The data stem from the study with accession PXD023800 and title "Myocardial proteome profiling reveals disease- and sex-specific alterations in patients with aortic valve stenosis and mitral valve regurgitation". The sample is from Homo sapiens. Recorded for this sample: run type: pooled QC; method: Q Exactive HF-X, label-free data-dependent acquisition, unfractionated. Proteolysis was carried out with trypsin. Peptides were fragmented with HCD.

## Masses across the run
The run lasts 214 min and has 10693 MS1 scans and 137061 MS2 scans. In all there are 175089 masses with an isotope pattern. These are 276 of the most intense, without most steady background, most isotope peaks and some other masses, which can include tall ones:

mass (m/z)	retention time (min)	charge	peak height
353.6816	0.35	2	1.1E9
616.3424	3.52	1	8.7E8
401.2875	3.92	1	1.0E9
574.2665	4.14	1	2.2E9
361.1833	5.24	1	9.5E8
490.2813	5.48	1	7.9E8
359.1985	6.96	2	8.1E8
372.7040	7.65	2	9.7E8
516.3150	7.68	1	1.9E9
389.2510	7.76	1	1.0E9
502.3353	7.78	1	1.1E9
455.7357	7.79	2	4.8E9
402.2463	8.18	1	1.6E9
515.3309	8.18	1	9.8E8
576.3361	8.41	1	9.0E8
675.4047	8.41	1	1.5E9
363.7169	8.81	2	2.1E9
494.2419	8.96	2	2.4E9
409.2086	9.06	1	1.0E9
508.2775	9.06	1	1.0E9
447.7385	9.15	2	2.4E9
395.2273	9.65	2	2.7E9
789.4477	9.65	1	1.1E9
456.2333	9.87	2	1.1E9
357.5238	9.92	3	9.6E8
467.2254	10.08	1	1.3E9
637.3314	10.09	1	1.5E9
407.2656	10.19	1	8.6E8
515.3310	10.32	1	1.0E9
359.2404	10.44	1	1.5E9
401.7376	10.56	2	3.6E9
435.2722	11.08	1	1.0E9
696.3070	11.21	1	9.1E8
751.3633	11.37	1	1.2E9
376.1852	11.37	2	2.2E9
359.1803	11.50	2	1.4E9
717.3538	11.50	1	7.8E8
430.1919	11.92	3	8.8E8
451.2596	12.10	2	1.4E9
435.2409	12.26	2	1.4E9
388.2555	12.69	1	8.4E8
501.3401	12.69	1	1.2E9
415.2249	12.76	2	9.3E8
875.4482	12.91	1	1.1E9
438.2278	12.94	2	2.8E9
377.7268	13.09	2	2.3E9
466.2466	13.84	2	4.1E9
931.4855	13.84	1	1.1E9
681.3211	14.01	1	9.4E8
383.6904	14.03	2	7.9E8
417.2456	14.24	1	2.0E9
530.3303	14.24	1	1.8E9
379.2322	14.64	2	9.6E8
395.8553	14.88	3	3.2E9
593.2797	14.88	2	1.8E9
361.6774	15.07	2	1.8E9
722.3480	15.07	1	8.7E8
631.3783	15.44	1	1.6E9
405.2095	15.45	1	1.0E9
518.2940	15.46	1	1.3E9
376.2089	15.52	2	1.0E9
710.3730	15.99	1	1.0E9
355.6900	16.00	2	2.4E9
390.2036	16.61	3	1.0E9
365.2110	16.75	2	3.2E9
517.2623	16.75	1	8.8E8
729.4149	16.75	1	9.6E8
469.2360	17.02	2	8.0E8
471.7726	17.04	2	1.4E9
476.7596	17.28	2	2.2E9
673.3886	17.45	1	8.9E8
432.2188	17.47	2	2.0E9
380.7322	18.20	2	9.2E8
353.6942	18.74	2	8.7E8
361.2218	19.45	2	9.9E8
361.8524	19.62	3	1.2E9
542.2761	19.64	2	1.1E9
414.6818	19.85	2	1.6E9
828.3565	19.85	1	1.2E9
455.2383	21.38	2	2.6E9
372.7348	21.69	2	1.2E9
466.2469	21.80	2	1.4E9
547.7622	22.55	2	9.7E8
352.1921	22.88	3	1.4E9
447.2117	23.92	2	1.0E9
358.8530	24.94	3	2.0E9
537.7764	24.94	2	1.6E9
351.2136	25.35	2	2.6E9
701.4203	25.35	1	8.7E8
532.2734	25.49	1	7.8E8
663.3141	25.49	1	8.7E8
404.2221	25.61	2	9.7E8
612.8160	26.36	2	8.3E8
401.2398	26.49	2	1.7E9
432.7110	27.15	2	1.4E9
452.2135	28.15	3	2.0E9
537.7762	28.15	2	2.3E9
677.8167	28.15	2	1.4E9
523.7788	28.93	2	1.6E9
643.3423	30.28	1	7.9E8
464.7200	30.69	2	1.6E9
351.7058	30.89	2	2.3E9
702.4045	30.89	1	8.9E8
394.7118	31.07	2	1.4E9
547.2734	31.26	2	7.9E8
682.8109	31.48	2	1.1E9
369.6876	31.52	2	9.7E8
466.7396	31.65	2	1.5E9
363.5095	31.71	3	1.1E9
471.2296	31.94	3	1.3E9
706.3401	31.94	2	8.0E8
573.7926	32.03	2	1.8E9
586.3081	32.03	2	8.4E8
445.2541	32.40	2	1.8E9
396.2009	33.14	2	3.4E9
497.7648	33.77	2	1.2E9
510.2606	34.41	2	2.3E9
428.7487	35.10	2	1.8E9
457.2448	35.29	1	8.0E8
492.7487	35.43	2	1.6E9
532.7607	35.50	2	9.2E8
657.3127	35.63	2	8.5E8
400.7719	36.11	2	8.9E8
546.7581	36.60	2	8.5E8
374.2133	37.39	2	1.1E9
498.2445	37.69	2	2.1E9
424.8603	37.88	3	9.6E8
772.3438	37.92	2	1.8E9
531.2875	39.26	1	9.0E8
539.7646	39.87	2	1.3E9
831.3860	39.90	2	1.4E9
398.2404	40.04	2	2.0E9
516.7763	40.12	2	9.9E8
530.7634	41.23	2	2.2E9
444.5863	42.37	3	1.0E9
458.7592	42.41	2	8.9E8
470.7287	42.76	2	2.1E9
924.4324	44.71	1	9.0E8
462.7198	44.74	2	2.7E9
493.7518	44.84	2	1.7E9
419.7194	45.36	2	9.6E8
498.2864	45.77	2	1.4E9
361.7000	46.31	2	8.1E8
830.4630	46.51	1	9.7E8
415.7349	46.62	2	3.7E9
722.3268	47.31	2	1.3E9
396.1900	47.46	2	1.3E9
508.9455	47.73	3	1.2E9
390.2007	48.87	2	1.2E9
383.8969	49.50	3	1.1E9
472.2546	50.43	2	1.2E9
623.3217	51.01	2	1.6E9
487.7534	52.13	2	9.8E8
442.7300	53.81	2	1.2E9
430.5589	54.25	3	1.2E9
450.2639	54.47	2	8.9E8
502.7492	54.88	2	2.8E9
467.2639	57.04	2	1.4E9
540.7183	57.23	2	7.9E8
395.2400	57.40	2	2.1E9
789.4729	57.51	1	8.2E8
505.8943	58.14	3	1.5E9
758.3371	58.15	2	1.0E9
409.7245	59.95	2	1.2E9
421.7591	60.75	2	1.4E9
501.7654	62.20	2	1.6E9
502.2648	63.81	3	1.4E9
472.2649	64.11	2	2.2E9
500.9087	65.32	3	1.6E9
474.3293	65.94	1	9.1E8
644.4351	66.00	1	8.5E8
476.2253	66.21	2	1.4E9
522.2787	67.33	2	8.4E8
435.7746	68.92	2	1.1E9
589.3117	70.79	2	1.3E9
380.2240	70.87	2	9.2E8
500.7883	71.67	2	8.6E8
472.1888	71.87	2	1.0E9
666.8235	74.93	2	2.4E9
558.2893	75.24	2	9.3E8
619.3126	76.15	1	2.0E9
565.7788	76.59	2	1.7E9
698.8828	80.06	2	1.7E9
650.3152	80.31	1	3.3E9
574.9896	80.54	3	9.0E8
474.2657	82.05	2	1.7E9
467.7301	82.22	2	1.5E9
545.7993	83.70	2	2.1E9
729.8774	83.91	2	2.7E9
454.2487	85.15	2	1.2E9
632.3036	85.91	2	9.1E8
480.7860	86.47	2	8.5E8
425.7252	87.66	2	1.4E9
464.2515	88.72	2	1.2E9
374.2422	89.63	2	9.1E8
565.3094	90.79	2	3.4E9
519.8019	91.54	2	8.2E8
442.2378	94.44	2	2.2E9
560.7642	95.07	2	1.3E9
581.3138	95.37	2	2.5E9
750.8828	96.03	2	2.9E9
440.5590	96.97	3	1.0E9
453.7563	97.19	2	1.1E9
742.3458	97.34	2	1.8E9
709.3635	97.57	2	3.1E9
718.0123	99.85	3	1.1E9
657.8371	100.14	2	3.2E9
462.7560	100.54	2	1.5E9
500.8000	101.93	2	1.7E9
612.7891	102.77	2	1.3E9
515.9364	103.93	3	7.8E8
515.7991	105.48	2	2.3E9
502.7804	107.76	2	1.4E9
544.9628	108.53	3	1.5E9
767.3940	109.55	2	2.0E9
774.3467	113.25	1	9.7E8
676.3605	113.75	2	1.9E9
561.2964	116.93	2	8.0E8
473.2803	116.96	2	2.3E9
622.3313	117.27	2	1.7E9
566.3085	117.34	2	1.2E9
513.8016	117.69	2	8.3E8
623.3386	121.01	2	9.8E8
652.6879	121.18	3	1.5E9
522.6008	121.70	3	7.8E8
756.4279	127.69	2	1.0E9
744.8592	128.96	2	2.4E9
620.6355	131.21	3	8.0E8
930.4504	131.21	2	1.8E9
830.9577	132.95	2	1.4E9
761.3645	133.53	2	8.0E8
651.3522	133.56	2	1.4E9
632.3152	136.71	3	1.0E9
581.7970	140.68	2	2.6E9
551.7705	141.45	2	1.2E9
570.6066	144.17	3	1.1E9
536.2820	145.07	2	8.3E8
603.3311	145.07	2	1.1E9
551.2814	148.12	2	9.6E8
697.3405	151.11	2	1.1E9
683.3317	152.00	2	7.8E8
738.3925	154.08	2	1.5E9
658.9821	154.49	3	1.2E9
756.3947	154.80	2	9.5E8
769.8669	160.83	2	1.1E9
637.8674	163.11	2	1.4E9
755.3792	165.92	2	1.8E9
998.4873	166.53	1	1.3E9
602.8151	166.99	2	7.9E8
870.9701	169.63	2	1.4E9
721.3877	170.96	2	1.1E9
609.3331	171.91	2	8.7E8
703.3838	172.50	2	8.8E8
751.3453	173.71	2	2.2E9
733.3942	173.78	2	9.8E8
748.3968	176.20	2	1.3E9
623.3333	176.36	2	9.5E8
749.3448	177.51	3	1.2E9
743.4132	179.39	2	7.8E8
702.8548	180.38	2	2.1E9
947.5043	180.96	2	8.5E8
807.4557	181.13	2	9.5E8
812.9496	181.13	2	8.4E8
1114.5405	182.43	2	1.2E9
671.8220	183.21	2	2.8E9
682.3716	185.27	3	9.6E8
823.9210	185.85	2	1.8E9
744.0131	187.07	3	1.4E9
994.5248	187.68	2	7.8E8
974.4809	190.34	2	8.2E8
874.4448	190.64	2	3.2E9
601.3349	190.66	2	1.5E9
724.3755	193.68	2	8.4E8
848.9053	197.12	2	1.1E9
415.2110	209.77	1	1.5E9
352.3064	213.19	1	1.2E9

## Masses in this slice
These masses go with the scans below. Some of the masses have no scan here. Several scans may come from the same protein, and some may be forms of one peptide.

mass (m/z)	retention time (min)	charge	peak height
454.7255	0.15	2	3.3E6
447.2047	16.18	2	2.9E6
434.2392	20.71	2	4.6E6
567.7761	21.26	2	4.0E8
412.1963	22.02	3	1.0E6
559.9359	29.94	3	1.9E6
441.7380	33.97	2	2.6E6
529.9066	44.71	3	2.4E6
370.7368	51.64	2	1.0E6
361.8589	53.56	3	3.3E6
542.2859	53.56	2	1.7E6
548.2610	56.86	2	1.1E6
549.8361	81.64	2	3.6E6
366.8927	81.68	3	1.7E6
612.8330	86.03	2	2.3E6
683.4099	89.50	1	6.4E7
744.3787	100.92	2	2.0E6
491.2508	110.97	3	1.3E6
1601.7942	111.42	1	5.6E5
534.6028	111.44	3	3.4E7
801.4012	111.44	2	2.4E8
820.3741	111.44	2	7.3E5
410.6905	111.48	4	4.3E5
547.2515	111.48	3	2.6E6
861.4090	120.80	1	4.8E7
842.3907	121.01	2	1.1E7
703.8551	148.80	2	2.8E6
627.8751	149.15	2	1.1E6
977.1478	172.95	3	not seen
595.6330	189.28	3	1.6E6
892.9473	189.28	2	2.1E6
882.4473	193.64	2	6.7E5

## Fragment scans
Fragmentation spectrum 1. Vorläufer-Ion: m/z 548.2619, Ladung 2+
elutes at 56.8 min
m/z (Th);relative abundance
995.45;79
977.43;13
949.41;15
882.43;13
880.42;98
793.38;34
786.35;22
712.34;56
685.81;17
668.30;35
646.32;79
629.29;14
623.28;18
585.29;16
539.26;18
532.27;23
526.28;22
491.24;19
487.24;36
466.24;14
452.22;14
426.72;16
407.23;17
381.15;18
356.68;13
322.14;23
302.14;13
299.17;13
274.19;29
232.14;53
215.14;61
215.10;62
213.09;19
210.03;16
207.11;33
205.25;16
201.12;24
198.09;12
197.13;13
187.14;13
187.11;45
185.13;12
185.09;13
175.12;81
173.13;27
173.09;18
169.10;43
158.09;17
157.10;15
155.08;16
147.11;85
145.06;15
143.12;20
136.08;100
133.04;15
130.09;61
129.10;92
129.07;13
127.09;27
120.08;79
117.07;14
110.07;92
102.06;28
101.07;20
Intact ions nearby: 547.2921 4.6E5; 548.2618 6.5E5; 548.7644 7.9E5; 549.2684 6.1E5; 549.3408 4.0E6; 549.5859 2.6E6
Marked peaks:
175.12 → y1 +R
274.19 → y2 +V
532.27 → y4 +EE
646.32 → y5 +N
793.38 → y6 +F
880.42 → y7 +S
995.45 → y8 +D
215.10 → b2 +VD
302.14 → b3 +S
158.09 → y1-NH3
629.29 → y5-NH3
977.43 → y8-H2O
187.11 → a2
102.06 → immonium E
120.08 → immonium F
Match: VDSFNEEVR isolated at M+1 [90%]

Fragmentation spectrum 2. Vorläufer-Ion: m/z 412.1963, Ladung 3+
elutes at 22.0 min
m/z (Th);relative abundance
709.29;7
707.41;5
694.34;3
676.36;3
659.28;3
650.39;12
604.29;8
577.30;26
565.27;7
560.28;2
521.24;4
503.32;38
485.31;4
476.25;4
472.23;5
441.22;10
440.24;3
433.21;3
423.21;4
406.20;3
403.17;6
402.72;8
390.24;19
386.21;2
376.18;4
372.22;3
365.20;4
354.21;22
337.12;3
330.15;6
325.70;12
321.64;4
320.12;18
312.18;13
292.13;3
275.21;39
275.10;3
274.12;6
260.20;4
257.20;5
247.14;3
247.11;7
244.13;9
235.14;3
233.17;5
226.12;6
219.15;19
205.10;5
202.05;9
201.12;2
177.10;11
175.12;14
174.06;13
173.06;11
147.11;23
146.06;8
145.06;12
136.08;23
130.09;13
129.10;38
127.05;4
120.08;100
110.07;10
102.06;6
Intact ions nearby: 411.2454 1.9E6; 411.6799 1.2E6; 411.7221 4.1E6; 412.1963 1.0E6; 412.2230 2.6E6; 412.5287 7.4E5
Marked peaks:
147.11 → y1 +K
386.21 → y7 2+
472.23 → y9 2+ +GD
292.13 → b2 +QY
129.10 → y1-H2O
130.09 → y1-NH3
274.12 → b2-H2O
275.10 → b2-NH3
102.06 → immonium E
110.07 → immonium H
136.08 → immonium Y
Match: QYGDHLEASSK [90%]

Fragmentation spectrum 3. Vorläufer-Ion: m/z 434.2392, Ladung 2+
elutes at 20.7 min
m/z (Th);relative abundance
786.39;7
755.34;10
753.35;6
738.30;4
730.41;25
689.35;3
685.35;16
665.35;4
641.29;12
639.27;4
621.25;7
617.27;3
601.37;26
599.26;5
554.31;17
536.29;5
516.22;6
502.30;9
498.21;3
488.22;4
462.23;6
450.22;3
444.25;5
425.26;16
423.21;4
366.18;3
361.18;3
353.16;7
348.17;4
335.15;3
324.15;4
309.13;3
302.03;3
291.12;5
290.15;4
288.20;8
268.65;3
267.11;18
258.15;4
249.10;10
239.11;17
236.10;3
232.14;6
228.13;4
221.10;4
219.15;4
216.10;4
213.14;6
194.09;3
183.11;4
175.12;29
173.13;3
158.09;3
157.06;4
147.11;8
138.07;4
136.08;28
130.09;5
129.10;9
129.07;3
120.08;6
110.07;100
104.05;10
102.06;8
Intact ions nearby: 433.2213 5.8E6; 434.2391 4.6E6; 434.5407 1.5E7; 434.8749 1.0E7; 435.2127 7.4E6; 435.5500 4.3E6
Marked peaks:
175.12 → y1 +R
290.15 → y2 +D
502.30 → y4 +VL
601.37 → y5 +V
730.41 → y6 +E
267.11 → b2 +HE
366.18 → b3 +V
158.09 → y1-NH3
249.10 → b2-H2O
348.17 → b3-H2O
239.11 → a2
102.06 → immonium E
110.07 → immonium H
Match: HEVVLDR [99%]
Probable co-eluting peptide: HTNYTMEHIR (3+, m/z 434.54): y2 288.20, b3 353.16, y3 425.26, b4 516.22, y4 554.31, b5 617.27, y5 685.35, y6 786.39

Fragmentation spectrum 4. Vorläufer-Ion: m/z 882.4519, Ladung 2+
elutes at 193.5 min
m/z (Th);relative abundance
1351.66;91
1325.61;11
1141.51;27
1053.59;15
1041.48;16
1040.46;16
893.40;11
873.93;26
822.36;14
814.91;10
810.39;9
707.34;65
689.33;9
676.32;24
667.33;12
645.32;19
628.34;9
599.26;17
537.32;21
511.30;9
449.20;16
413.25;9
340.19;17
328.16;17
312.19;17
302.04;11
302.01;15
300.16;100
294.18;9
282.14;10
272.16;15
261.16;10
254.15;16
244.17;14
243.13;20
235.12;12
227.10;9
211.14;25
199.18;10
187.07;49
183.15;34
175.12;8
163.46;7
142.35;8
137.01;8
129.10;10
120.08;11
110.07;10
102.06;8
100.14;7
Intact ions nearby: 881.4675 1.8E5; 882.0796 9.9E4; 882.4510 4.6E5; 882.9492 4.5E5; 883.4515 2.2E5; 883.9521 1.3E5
Marked peaks:
261.16 → y2 +NK
707.34 → y6
822.36 → y7 +D
893.40 → y8 +A
1040.46 → y9 +F
1141.51 → y10 +T
1351.66 → y12 +PL
676.32 → y12 2+
187.07 → b2 +Q[+0.9840]G
300.16 → b3 +L
413.25 → b4 +L
129.10 → y1-H2O
689.33 → y6-H2O
667.33 → y12-H2O 2+
282.14 → b3-H2O
102.06 → a1
272.16 → a3
873.93 → parent-NH3 2+
183.15 → internal LP-CO
211.14 → internal LP
294.18 → internal PLT-H2O
312.19 → internal PLT
645.32 → internal PLTFAD
120.08 → immonium F
Match: Q[+0.9840]GLLPLTFADPADYNK [99%]

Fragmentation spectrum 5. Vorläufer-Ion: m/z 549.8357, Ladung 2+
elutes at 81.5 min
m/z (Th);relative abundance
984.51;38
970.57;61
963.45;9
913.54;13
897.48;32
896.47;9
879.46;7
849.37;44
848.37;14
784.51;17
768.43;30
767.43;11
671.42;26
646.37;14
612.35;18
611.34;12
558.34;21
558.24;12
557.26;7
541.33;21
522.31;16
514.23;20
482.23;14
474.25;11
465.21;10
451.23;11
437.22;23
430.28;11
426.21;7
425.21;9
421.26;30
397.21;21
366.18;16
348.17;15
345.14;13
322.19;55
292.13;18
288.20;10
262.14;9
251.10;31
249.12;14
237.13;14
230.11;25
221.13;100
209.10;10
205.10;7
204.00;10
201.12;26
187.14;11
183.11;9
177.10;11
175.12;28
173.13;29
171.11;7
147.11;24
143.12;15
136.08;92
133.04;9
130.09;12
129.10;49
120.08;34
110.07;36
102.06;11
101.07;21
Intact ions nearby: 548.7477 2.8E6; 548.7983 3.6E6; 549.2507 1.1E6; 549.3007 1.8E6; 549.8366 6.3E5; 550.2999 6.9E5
Marked peaks:
175.12 → y1 +R
430.28 → y4 +ALA
558.34 → y5 +Q
671.42 → y6 +L
784.51 → y7 +L
913.54 → y8 +E
970.57 → y9 +G
101.07 → immonium Q
102.06 → immonium E
Match: KGELLQALAR [90%]
Probable co-eluting peptide: LSEGVTISYK (2+, m/z 548.80): y1 147.11, b2 201.12, y3 397.21, y5 611.34, y7 767.43, y8 896.47

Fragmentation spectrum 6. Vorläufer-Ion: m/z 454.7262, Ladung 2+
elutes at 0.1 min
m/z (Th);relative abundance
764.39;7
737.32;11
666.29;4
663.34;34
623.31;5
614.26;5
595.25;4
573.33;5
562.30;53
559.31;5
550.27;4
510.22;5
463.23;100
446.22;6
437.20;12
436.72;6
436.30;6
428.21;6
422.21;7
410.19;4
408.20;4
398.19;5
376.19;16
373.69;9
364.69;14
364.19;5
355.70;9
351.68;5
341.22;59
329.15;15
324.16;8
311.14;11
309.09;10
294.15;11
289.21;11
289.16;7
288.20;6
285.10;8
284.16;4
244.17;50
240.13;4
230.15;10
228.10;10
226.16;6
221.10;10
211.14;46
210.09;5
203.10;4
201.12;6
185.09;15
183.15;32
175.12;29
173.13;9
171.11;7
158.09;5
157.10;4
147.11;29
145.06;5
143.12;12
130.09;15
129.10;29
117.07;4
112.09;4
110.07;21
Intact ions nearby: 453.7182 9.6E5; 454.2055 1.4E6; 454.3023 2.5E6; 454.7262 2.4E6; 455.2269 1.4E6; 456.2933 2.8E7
Marked peaks:
175.12 → y1 +R
289.16 → y3 +GG
376.19 → y4 +S
463.23 → y5 +S
562.30 → y6 +V
663.34 → y7 +T
764.39 → y8 +T
145.06 → b2 +GS
446.22 → b5 +TTV
158.09 → y1-NH3
373.69 → y8-H2O 2+
228.10 → b3-H2O
329.15 → b4-H2O
428.21 → b5-H2O
117.07 → a2
112.09 → immonium R-NH3
Match: GSTTVSSGGR [99%]

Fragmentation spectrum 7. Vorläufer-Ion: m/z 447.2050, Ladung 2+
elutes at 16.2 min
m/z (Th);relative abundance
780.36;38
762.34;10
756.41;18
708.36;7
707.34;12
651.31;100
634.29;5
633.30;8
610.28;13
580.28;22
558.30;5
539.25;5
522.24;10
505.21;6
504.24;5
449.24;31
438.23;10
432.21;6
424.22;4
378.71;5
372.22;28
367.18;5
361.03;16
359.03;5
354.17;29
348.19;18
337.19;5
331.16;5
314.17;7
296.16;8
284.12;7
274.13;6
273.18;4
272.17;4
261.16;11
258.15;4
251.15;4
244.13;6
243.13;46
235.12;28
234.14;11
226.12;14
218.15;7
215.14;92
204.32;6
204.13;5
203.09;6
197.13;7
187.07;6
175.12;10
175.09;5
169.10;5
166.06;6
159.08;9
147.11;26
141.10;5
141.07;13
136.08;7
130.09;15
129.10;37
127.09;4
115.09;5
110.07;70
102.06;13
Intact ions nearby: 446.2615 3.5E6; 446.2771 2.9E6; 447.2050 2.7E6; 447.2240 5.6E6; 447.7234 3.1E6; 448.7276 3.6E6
Marked peaks:
147.11 → y1 +K
261.16 → y2 +N
424.22 → y3 +Y
539.25 → y4 +D
610.28 → y5 +A
707.34 → y6 +P
354.17 → y6 2+
187.07 → b2 +AD
284.12 → b3 +P
129.10 → y1-H2O
130.09 → y1-NH3
159.08 → a2
136.08 → immonium Y
Match: ADPADYNK [99%]

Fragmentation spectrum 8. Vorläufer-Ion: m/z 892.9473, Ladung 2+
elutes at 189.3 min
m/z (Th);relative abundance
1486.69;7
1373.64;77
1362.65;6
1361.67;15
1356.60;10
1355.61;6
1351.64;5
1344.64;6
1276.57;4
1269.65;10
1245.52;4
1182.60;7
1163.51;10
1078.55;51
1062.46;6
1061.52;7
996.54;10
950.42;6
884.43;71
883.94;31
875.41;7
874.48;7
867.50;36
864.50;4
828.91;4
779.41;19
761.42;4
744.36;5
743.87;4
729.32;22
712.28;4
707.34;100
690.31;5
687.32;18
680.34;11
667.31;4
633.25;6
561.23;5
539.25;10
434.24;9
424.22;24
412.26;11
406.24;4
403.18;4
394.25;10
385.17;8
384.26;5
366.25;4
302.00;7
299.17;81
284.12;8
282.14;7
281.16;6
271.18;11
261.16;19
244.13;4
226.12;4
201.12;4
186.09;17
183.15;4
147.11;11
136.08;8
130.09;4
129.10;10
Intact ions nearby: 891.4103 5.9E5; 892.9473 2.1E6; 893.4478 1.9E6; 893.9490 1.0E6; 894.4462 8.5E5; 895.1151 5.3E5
Against scan 7, this peptide measures about 891.48 Da heavier. Recurring here: that scan's y1, y2, y3, y4 and y6. Moved by the same mass: that scan's b2 to 1078.55 (b10 here).
Marked peaks:
147.11 → y1 +K
261.16 → y2 +N
424.22 → y3 +Y
539.25 → y4 +D
707.34 → y6 +PA
1062.46 → y9 +FAD[+21.9819]
1163.51 → y10 +T
1276.57 → y11 +L
1373.64 → y12 +P
687.32 → y12 2+
743.87 → y13 2+ +L
828.91 → y15 2+ +GL
186.09 → b2 +QG
299.17 → b3 +L
412.26 → b4 +L
1078.55 → b10
1361.67 → b13 +PAD
129.10 → y1-H2O
130.09 → y1-NH3
244.13 → y2-NH3
690.31 → y6-NH3
1356.60 → y12-NH3
281.16 → b3-H2O
282.14 → b3-NH3
394.25 → b4-H2O
1061.52 → b10-NH3
1344.64 → b13-NH3
271.18 → a3
384.26 → a4
883.94 → parent-H2O 2+
884.43 → parent-NH3 2+
284.12 → internal PAD
561.23 → internal PADYN
667.31 → internal PLTFAD[+21.9819]
136.08 → immonium Y
Match: QGLLPLTFADPADYNK + a sodium ion in place of a proton (+21.982 Da) (site open) [90%]

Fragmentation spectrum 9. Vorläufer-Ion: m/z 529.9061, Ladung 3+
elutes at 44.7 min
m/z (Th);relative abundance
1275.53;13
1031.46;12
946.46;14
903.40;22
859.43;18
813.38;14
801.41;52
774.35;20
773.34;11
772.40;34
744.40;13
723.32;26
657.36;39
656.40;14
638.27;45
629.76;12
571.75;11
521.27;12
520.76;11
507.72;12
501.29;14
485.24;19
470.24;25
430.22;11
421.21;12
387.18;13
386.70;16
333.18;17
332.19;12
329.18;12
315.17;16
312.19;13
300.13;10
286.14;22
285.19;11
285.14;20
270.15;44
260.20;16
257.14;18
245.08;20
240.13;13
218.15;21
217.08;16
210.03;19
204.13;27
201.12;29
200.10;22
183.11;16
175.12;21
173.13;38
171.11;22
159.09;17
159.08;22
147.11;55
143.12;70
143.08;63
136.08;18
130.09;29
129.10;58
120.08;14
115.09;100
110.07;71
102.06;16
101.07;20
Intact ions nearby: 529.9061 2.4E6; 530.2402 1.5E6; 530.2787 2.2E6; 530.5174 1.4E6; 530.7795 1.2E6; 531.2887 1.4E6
Marked peaks:
147.11 → y1 +K
204.13 → y2 +G
333.18 → y3 +E
470.24 → y4 +H
774.35 → y6 +NW[+3.9949]
903.40 → y7 +E
1031.46 → y8 +Q
1275.53 → y10 +DE
638.27 → y10 2+
723.32 → y12 2+ +GI
143.08 → b2 +AA
200.10 → b3 +G
129.10 → y1-H2O
130.09 → y1-NH3
315.17 → y3-H2O
507.72 → y8-NH3 2+
571.75 → y9-H2O 2+
629.76 → y10-NH3 2+
115.09 → a2
286.14 → internal GID
101.07 → immonium Q
102.06 → immonium E
110.07 → immonium H
159.09 → immonium W
Match: AAGIDEQENW[+3.9949]HEGK [90%]

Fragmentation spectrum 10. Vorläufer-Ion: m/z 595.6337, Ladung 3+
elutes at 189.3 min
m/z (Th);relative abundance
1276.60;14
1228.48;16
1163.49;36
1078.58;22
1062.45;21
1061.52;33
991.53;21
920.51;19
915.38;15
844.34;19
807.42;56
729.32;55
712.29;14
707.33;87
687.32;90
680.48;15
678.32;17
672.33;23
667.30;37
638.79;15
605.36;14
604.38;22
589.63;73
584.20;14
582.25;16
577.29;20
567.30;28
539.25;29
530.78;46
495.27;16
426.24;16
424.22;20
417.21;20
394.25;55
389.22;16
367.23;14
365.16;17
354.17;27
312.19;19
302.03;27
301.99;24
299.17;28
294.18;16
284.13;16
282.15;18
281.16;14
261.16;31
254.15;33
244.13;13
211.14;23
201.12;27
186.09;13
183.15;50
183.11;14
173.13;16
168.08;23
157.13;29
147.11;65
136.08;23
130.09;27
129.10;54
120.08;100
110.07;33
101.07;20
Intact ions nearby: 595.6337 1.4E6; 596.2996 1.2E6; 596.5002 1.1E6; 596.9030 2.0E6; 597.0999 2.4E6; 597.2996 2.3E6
Same neutral mass as scan 8, in a different charge state and at about the same time. Shared peaks include scan 8's y2, y3, y4, y6, y9, y10, y11 and y12 2+.
Marked peaks:
147.11 → y1 +K
261.16 → y2 +N
424.22 → y3 +Y
539.25 → y4 +D
707.33 → y6 +PA
354.17 → y6 2+
844.34 → y7 +D[+21.9819]
915.38 → y8 +A
1062.45 → y9 +F
1163.49 → y10 +T
582.25 → y10 2+
1276.60 → y11 +L
638.79 → y11 2+
687.32 → y12 2+ +P
186.09 → b2 +QG
299.17 → b3 +L
129.10 → y1-H2O
130.09 → y1-NH3
244.13 → y2-NH3
678.32 → y12-H2O 2+
168.08 → b2-H2O
281.16 → b3-H2O
282.15 → b3-NH3
394.25 → b4-H2O
604.38 → b6-H2O
605.36 → b6-NH3
1061.52 → b10-NH3
101.07 → a1
589.63 → parent-H2O 3+
183.15 → internal LP-CO
211.14 → internal LP
284.13 → internal PAD
294.18 → internal PLT-H2O
312.19 → internal PLT
667.30 → internal PLTFAD[+21.9819]
120.08 → immonium F
136.08 → immonium Y
Match: QGLLPLTFADPADYNK plus a sodium ion in place of a proton (+21.982 Da), site not determined [90%]

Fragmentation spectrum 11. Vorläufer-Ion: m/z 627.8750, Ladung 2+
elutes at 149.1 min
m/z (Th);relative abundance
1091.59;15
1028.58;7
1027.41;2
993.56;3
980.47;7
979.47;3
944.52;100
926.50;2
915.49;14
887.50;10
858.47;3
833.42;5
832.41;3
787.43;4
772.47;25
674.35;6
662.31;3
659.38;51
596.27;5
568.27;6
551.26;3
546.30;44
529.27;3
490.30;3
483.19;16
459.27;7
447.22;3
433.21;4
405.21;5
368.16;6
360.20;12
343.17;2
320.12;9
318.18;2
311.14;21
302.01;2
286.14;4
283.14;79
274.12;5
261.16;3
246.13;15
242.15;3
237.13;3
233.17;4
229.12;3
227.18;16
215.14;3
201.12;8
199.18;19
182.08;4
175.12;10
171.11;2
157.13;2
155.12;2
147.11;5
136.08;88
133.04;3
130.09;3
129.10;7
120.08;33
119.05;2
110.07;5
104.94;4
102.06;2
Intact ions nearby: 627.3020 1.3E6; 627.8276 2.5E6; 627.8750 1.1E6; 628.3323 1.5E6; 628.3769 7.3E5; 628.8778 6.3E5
Marked peaks:
147.11 → y1 +K
318.18 → y3 +NG
447.22 → y4 +E
674.35 → y6 +NI
787.43 → y7 +I
858.47 → y8 +A
915.49 → y9 +G
1028.58 → y10 +I
227.18 → b2 +LL
129.10 → y1-H2O
130.09 → y1-NH3
199.18 → a2
102.06 → immonium E
Match: LLIGAINIENGK [90%]

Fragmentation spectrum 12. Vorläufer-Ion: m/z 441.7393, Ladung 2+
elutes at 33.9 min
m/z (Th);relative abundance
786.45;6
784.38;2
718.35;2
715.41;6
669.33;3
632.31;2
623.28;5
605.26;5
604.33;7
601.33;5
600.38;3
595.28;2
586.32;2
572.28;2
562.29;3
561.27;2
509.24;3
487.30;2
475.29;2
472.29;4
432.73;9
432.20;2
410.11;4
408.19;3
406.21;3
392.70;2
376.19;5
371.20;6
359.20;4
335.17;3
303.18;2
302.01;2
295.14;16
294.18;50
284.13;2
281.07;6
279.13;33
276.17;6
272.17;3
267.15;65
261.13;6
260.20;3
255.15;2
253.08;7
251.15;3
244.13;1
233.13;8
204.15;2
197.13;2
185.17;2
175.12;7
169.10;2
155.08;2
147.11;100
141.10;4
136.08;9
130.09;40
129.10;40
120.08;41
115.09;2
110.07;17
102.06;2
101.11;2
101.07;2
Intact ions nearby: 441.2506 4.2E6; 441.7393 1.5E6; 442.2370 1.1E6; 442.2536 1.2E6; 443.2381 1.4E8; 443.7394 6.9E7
Marked peaks: no assignments
Match: no reliable match

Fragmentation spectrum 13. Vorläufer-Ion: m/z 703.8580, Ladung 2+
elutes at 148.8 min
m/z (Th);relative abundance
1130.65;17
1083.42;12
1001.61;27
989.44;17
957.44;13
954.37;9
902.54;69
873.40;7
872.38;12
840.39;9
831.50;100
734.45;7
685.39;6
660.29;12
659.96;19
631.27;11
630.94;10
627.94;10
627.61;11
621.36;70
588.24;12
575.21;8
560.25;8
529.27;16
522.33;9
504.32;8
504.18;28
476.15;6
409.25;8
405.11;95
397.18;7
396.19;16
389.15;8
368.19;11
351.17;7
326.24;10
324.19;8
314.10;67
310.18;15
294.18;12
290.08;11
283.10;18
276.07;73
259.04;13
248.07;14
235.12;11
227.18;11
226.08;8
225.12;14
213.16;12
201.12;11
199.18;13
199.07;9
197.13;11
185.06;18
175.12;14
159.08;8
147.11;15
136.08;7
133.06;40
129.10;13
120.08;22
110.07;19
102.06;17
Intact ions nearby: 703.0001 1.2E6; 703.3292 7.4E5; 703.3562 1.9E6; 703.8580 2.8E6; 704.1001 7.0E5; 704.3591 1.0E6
Marked peaks:
147.11 → y1 +K
310.18 → y2 +Y
621.36 → y5 +PTI
734.45 → y6 +L
831.50 → y7 +P
902.54 → y8 +A
1001.61 → y9 +V
1130.65 → y10 +E
276.07 → b2 +DC[+57.0215]
405.11 → b3 +E
504.18 → b4 +V
575.21 → b5 +A
129.10 → y1-H2O
248.07 → a2
290.08 → internal C[+57.0215]E
389.15 → internal C[+57.0215]EV
409.25 → internal PLPT
522.33 → internal PLPTI
685.39 → internal PLPTIY
102.06 → immonium E
136.08 → immonium Y
Match: DC[+57.0215]EVAPLPTIYK isolated at M+1 [99%]

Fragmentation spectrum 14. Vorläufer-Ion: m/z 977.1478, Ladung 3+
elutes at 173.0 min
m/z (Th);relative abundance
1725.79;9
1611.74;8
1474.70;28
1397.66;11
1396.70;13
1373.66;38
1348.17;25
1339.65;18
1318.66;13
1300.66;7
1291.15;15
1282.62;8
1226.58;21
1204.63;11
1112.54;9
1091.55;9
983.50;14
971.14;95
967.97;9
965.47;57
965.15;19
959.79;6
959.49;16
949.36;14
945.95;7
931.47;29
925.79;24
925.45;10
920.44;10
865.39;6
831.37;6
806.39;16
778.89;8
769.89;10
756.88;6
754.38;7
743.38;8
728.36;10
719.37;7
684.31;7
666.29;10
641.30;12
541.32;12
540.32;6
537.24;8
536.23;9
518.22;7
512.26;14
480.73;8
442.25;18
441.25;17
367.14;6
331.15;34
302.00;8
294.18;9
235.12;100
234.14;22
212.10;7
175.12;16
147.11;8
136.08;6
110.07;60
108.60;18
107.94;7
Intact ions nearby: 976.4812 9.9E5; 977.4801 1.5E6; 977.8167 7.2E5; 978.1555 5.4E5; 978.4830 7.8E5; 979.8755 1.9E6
Marked peaks:
175.12 → y1 +R
512.26 → y3 +W[+3.9949]F
641.30 → y4 +E
754.38 → y5 +I
983.50 → y7 +TQ
1112.54 → y8 +E
1226.58 → y9 +N
1373.66 → y10 +F
1474.70 → y11 +T
1611.74 → y12 +H
806.39 → y12 2+
1725.79 → y13 +N
1291.15 → y21 2+
1348.17 → y22 2+ +N
1396.70 → y23 2+ +P
931.47 → y23 3+
235.12 → b2 +HP
865.39 → b8
1091.55 → b10 +IL
1204.63 → b11 +L
1318.66 → b12 +N
728.36 → b13 2+ +H
778.89 → b14 2+ +T
965.47 → y7-H2O
967.97 → y15-NH3 2+
1282.62 → y21-NH3 2+
1339.65 → y22-NH3 2+
331.15 → b3-H2O
480.73 → b9-H2O 2+
1300.66 → b12-H2O
719.37 → b13-H2O 2+
769.89 → b14-H2O 2+
971.14 → parent-H2O 3+
212.10 → internal PN
110.07 → immonium H
Match: HPNGTQETILLNHTFNETQIEW[+3.9949]FR [90%]

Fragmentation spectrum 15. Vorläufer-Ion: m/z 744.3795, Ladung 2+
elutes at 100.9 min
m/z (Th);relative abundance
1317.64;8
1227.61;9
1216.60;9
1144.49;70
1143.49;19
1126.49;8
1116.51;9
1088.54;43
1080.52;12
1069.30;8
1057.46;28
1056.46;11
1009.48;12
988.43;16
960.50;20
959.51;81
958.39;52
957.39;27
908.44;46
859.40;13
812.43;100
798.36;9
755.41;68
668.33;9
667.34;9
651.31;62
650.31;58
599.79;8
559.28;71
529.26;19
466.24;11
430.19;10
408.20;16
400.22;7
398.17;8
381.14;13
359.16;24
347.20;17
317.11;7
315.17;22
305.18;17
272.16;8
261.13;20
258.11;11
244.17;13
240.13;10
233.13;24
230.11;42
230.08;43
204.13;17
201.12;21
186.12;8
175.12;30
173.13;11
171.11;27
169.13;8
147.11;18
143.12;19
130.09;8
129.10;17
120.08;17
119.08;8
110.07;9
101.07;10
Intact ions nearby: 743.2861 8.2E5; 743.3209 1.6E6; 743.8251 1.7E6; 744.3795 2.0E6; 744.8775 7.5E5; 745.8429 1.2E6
Marked peaks:
175.12 → y1 +R
347.20 → y3 +TA
559.28 → y5 +PD
755.41 → y7 +PV
812.43 → y8 +G
1088.54 → y10 +EF
1216.60 → y11 +Q
1317.64 → y12 +T
171.11 → b2 +AV
272.16 → b3 +T
400.22 → b4 +Q
529.26 → b5 +E
599.79 → y11-H2O 2+
143.12 → a2
244.17 → a3
359.16 → internal TQE
101.07 → immonium Q
120.08 → immonium F
Match: AVTQEFGPVPDTAR [99%]

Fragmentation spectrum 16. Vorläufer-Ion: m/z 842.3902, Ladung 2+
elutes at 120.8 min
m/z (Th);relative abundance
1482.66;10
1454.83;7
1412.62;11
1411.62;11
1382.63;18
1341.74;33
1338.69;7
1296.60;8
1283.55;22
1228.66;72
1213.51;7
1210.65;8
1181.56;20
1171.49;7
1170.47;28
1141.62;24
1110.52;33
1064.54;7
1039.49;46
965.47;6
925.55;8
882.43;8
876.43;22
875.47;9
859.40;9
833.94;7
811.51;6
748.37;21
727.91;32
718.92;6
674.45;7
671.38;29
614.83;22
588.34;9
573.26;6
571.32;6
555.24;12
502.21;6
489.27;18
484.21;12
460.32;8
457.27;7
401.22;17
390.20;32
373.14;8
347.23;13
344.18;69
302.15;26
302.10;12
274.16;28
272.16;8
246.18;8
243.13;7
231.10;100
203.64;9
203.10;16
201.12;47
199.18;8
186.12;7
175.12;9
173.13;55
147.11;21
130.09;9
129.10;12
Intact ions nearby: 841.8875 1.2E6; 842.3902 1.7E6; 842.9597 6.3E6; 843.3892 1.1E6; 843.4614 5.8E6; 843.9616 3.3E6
Marked peaks:
175.12 → y1 +R
1170.47 → y11
1283.55 → y12 +I
1382.63 → y13 +V
302.15 → b2 +W[+15.9949]V
401.22 → b3 +V
571.32 → b5 +IG
274.16 → a2
Match: W[+15.9949]VVIGDENYGEGSSR [40%]

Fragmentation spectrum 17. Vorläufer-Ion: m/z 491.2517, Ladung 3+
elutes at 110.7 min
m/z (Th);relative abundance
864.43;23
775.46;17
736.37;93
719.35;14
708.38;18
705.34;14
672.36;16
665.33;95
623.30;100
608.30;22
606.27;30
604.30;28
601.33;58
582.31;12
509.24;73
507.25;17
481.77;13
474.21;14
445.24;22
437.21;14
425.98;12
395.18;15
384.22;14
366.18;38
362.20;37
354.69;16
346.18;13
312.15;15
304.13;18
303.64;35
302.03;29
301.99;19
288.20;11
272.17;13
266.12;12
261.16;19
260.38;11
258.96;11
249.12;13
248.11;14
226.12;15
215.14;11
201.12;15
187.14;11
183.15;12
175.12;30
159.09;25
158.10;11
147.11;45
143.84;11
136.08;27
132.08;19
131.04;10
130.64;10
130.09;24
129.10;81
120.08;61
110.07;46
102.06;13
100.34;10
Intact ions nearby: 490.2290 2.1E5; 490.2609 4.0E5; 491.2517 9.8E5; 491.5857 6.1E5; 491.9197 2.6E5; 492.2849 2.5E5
Marked peaks:
147.11 → y1 +K
261.16 → y2 +N
362.20 → y3 +T
509.24 → y4 +M[+15.9949]
608.30 → y5 +V
665.33 → y6 +G
395.18 → b3 +WAH
623.30 → b5 +LD
312.15 → b5 2+
736.37 → b6 +I
864.43 → b8 +AG
129.10 → y1-H2O
130.09 → y1-NH3
445.24 → y4-CH4SO
719.35 → y7-NH3
304.13 → internal GVM[+15.9949]
366.18 → internal HLD
437.21 → internal AHLD
110.07 → immonium H
159.09 → immonium W
Match: WAHLDIAGVM[+15.9949]TNK [99%]

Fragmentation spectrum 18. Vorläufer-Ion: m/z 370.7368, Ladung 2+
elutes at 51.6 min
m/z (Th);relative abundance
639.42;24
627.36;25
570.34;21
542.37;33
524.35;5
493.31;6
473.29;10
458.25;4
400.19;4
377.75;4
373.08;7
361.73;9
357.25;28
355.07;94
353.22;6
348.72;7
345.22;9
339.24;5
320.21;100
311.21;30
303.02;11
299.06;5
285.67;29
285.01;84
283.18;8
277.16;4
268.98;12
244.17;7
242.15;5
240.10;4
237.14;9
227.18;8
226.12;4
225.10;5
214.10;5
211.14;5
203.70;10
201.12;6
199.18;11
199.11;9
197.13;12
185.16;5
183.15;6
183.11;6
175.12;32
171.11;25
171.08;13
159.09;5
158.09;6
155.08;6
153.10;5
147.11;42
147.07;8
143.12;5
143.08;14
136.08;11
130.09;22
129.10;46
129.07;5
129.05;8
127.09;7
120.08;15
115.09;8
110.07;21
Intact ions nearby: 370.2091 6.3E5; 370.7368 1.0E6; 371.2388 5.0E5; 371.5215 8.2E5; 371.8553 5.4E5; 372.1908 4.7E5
Marked peaks:
147.11 → y1 +K
357.25 → y3 +PL
542.37 → y5 +GK
639.42 → y6 +P
320.21 → y6 2+
199.11 → b2 +TP
129.10 → y1-H2O
130.09 → y1-NH3
339.24 → y3-H2O
171.11 → a2
361.73 → parent-H2O 2+
283.18 → internal PGK
493.31 → internal PGKPL
Match: TPGKPLK [90%]

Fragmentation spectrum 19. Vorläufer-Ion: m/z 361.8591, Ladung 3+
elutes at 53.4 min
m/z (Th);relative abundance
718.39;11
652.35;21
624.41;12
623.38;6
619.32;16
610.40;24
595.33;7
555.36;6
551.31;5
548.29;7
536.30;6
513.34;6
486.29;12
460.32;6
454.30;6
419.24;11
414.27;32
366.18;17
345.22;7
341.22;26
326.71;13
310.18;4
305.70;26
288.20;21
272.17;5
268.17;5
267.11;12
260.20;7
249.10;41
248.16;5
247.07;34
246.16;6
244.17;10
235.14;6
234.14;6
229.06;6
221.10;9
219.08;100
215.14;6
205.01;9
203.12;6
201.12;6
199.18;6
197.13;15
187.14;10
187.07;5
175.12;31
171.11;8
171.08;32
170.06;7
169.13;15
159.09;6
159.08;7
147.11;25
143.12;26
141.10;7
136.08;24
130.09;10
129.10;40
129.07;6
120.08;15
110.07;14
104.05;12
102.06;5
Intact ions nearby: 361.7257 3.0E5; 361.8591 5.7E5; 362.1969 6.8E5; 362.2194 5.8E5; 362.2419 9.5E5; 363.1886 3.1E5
Marked peaks:
175.12 → y1 +R
288.20 → y2 +L
419.24 → y3 +M
548.29 → y4 +E
619.32 → y5 +A
718.39 → y6 +V
366.18 → b3 +VEH
201.12 → a2
102.06 → immonium E
104.05 → immonium M
110.07 → immonium H
Match: VEHVAEMLR [99%]

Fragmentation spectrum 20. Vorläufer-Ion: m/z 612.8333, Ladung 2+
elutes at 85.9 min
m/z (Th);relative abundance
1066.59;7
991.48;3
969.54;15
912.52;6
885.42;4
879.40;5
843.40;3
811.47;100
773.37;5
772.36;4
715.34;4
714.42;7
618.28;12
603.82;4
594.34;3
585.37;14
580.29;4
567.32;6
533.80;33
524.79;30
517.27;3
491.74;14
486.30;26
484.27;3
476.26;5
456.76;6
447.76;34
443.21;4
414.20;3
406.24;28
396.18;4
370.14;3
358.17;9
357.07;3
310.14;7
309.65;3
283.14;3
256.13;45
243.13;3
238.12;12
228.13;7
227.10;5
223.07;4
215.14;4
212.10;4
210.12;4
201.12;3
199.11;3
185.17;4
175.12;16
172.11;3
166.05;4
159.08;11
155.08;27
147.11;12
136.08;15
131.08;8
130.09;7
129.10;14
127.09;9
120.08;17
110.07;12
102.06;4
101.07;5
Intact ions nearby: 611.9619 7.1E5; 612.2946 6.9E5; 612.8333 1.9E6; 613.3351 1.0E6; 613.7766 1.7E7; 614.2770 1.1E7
Marked peaks:
175.12 → y1 +R
486.30 → y4 +PLT
585.37 → y5 +V
714.42 → y6 +E
811.47 → y7 +P
406.24 → y7 2+
912.52 → y8 +T
456.76 → y8 2+
969.54 → y9 +G
1066.59 → y10 +P
533.80 → y10 2+
159.08 → b2 +SA
256.13 → b3 +P
414.20 → b5 +GT
447.76 → y8-H2O 2+
476.26 → y9-H2O 2+
524.79 → y10-H2O 2+
238.12 → b3-H2O
131.08 → a2
228.13 → a3
127.09 → internal PG-CO
155.08 → internal PG
199.11 → internal TP
215.14 → internal LT
227.10 → internal PE
102.06 → immonium E
Match: SAPGTPEVPLTR [99%]

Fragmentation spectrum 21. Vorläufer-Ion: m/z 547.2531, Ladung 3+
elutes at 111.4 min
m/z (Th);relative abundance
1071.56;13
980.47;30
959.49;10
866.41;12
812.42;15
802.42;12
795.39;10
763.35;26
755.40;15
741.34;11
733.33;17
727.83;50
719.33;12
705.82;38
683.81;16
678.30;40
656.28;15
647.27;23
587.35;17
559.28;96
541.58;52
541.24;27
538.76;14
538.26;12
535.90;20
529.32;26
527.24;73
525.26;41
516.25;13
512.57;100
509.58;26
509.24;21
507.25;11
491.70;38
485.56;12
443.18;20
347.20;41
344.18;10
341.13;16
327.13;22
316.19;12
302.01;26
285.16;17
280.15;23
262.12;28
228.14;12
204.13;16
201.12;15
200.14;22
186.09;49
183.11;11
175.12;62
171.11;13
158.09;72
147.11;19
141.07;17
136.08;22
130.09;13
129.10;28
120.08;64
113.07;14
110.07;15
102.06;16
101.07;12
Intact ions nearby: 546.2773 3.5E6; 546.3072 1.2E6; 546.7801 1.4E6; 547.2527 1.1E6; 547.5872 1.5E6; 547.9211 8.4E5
Against scan 15, this peptide measures about 151.99 Da heavier. Shared peaks include scan 15's y1, y3, y5, y7 and y8.
Marked peaks:
175.12 → y1 +R
347.20 → y3 +TA
559.28 → y5 +PD
280.15 → y5 2+
755.40 → y7 +PV
812.42 → y8 +G
959.49 → y9 +F
678.30 → y12 2+ +TQE[+37.9469]
727.83 → y13 2+ +V
485.56 → y13 3+
763.35 → y14 2+ +A
509.24 → y14 3+
186.09 → b2 +NA
285.16 → b3 +V
158.09 → a2
541.24 → parent-H2O 3+
541.58 → parent-NH3 3+
171.11 → internal AV
183.11 → internal VT-H2O
201.12 → internal VT
101.07 → immonium Q
120.08 → immonium F
Match: NAVTQEFGPVPDTAR + a calcium ion in place of two protons (+37.947 Da) (site open) [90%]

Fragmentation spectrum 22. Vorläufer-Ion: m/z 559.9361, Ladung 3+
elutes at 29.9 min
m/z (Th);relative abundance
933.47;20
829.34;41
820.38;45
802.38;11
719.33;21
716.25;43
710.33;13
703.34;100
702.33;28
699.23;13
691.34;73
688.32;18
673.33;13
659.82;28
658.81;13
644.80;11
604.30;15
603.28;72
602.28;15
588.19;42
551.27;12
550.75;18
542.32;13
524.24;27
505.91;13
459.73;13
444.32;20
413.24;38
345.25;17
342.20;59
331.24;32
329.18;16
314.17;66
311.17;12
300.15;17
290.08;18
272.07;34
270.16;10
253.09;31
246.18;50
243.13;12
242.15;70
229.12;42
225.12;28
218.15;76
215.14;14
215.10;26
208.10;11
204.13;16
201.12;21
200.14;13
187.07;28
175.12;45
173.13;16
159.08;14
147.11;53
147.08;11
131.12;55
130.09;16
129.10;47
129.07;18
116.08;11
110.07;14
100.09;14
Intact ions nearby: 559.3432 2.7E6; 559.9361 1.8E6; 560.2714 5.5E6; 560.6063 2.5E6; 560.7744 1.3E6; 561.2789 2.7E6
Marked peaks: no assignments
Match: no peptide assigned

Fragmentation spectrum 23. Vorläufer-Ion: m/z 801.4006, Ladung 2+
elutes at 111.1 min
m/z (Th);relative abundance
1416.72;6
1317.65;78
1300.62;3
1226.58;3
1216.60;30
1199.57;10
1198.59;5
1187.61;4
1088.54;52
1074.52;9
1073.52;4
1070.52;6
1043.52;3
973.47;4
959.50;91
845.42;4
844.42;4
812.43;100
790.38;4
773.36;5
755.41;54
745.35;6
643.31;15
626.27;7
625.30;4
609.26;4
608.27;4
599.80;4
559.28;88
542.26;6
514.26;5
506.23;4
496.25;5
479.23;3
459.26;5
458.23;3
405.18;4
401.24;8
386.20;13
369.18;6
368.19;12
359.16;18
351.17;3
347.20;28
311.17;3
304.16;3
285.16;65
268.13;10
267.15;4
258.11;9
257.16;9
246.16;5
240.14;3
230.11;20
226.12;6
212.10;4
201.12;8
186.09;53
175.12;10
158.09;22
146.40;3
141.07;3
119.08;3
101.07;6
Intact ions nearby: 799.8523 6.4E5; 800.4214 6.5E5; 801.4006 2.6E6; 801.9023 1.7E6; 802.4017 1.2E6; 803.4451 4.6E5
Against scan 21, the neutral mass is about 37.95 Da lighter. The peaks in common include scan 21's b2, b3, y1, y3, y5, y7, y8 and y9.
Marked peaks:
175.12 → y1 +R
246.16 → y2 +A
347.20 → y3 +T
559.28 → y5 +PD
755.41 → y7 +PV
812.43 → y8 +G
959.50 → y9 +F
1088.54 → y10 +E
1216.60 → y11 +Q
1317.65 → y12 +T
1416.72 → y13 +V
186.09 → b2 +NA
285.16 → b3 +V
386.20 → b4 +T
514.26 → b5 +Q
643.31 → b6 +E
790.38 → b7 +F
1043.52 → b10 +GPV
542.26 → y5-NH3
1070.52 → y10-H2O
1198.59 → y11-H2O
1199.57 → y11-NH3
599.80 → y11-H2O 2+
1300.62 → y12-NH3
267.15 → b3-H2O
268.13 → b3-NH3
368.19 → b4-H2O
369.18 → b4-NH3
496.25 → b5-H2O
625.30 → b6-H2O
626.27 → b6-NH3
158.09 → a2
257.16 → a3
201.12 → internal VT
258.11 → internal QE
359.16 → internal TQE
405.18 → internal QEF
458.23 → internal VTQE
506.23 → internal TQEF
101.07 → immonium Q
Match: NAVTQEFGPVPDTAR [99%]
Probable co-eluting peptide: GATLALTQVTPQDER (2+, m/z 800.42): b3 230.11, y2 304.16, y6 745.35, y7 844.42, y9 1073.52

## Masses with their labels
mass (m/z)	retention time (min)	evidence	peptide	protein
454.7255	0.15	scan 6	GSTTVSSGGR	TRIM54
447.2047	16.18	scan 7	ADPADYNK	ACO2
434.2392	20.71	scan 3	HEVVLDR	TRIM54 (or a close relative)
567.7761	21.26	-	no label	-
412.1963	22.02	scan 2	QYGDHLEASSK	TRIM54
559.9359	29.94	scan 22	no label	-
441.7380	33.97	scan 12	no label	-
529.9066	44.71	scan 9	AAGIDEQENW[+3.9949]HEGK	LAP3
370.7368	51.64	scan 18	TPGKPLK	ACO2
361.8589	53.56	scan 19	VEHVAEMLR	TRIM54
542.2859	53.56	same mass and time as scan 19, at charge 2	VEHVAEMLR	TRIM54
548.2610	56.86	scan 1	VDSFNEEVR isolated at M+1	-
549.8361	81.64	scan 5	KGELLQALAR	TRIM54
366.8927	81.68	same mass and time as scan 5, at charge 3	KGELLQALAR	TRIM54
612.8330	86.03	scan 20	SAPGTPEVPLTR	D2HGDH
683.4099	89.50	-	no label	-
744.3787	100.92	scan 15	AVTQEFGPVPDTAR	ACO2
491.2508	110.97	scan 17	WAHLDIAGVM[+15.9949]TNK	LAP3
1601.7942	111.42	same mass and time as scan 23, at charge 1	NAVTQEFGPVPDTAR	ACO2
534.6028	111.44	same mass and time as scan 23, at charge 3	NAVTQEFGPVPDTAR	ACO2
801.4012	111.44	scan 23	NAVTQEFGPVPDTAR	ACO2
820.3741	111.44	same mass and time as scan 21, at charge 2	NAVTQEFGPVPDTAR, carrying a calcium ion in place of two protons (+37.947 Da) at an undetermined site	ACO2
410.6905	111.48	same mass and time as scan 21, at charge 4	NAVTQEFGPVPDTAR with a calcium ion in place of two protons (+37.947 Da) (unlocalised)	ACO2
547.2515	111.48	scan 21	NAVTQEFGPVPDTAR with a calcium ion in place of two protons (+37.947 Da) (unlocalised)	ACO2
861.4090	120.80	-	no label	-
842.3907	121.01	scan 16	W[+15.9949]VVIGDENYGEGSSR (only a guess)	ACO2, if the peptide is right
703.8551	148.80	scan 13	DC[+57.0215]EVAPLPTIYK isolated at M+1	TRIM54
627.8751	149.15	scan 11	LLIGAINIENGK	ACO2
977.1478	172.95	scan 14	HPNGTQETILLNHTFNETQIEW[+3.9949]FR	ACO2
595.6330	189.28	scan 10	QGLLPLTFADPADYNK with a sodium ion in place of a proton (+21.982 Da) (unlocalised)	ACO2
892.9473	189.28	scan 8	QGLLPLTFADPADYNK, carrying a sodium ion in place of a proton (+21.982 Da) at an undetermined site	ACO2
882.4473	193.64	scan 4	Q[+0.9840]GLLPLTFADPADYNK	ACO2

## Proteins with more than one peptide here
- Scans 2, 3, 5, 6, 13 and 19: 6 peptides of Tripartite motif-containing protein 54 (TRIM54, Q9BYV2). These scans cover residues 66-75, 83-89, 157-168, 228-237, 252-262 and 316-324 of its 358 residues. 1 of the peptides could also come from a close relative.
- Scans 4, 7, 8, 10, 11, 14, 15, 18, 21 and 23: 7 peptides of Aconitate hydratase, mitochondrial (ACO2, Q99798). These scans cover residues 617-628, 634-648, 702-717, 733-739 and 744-767 of its 780 residues. Scan 16 may belong here too.
- Scans 9 and 17: 2 peptides of Cytosol aminopeptidase (LAP3, P28838). These scans cover residues 105-118 and 477-489 of its 519 residues.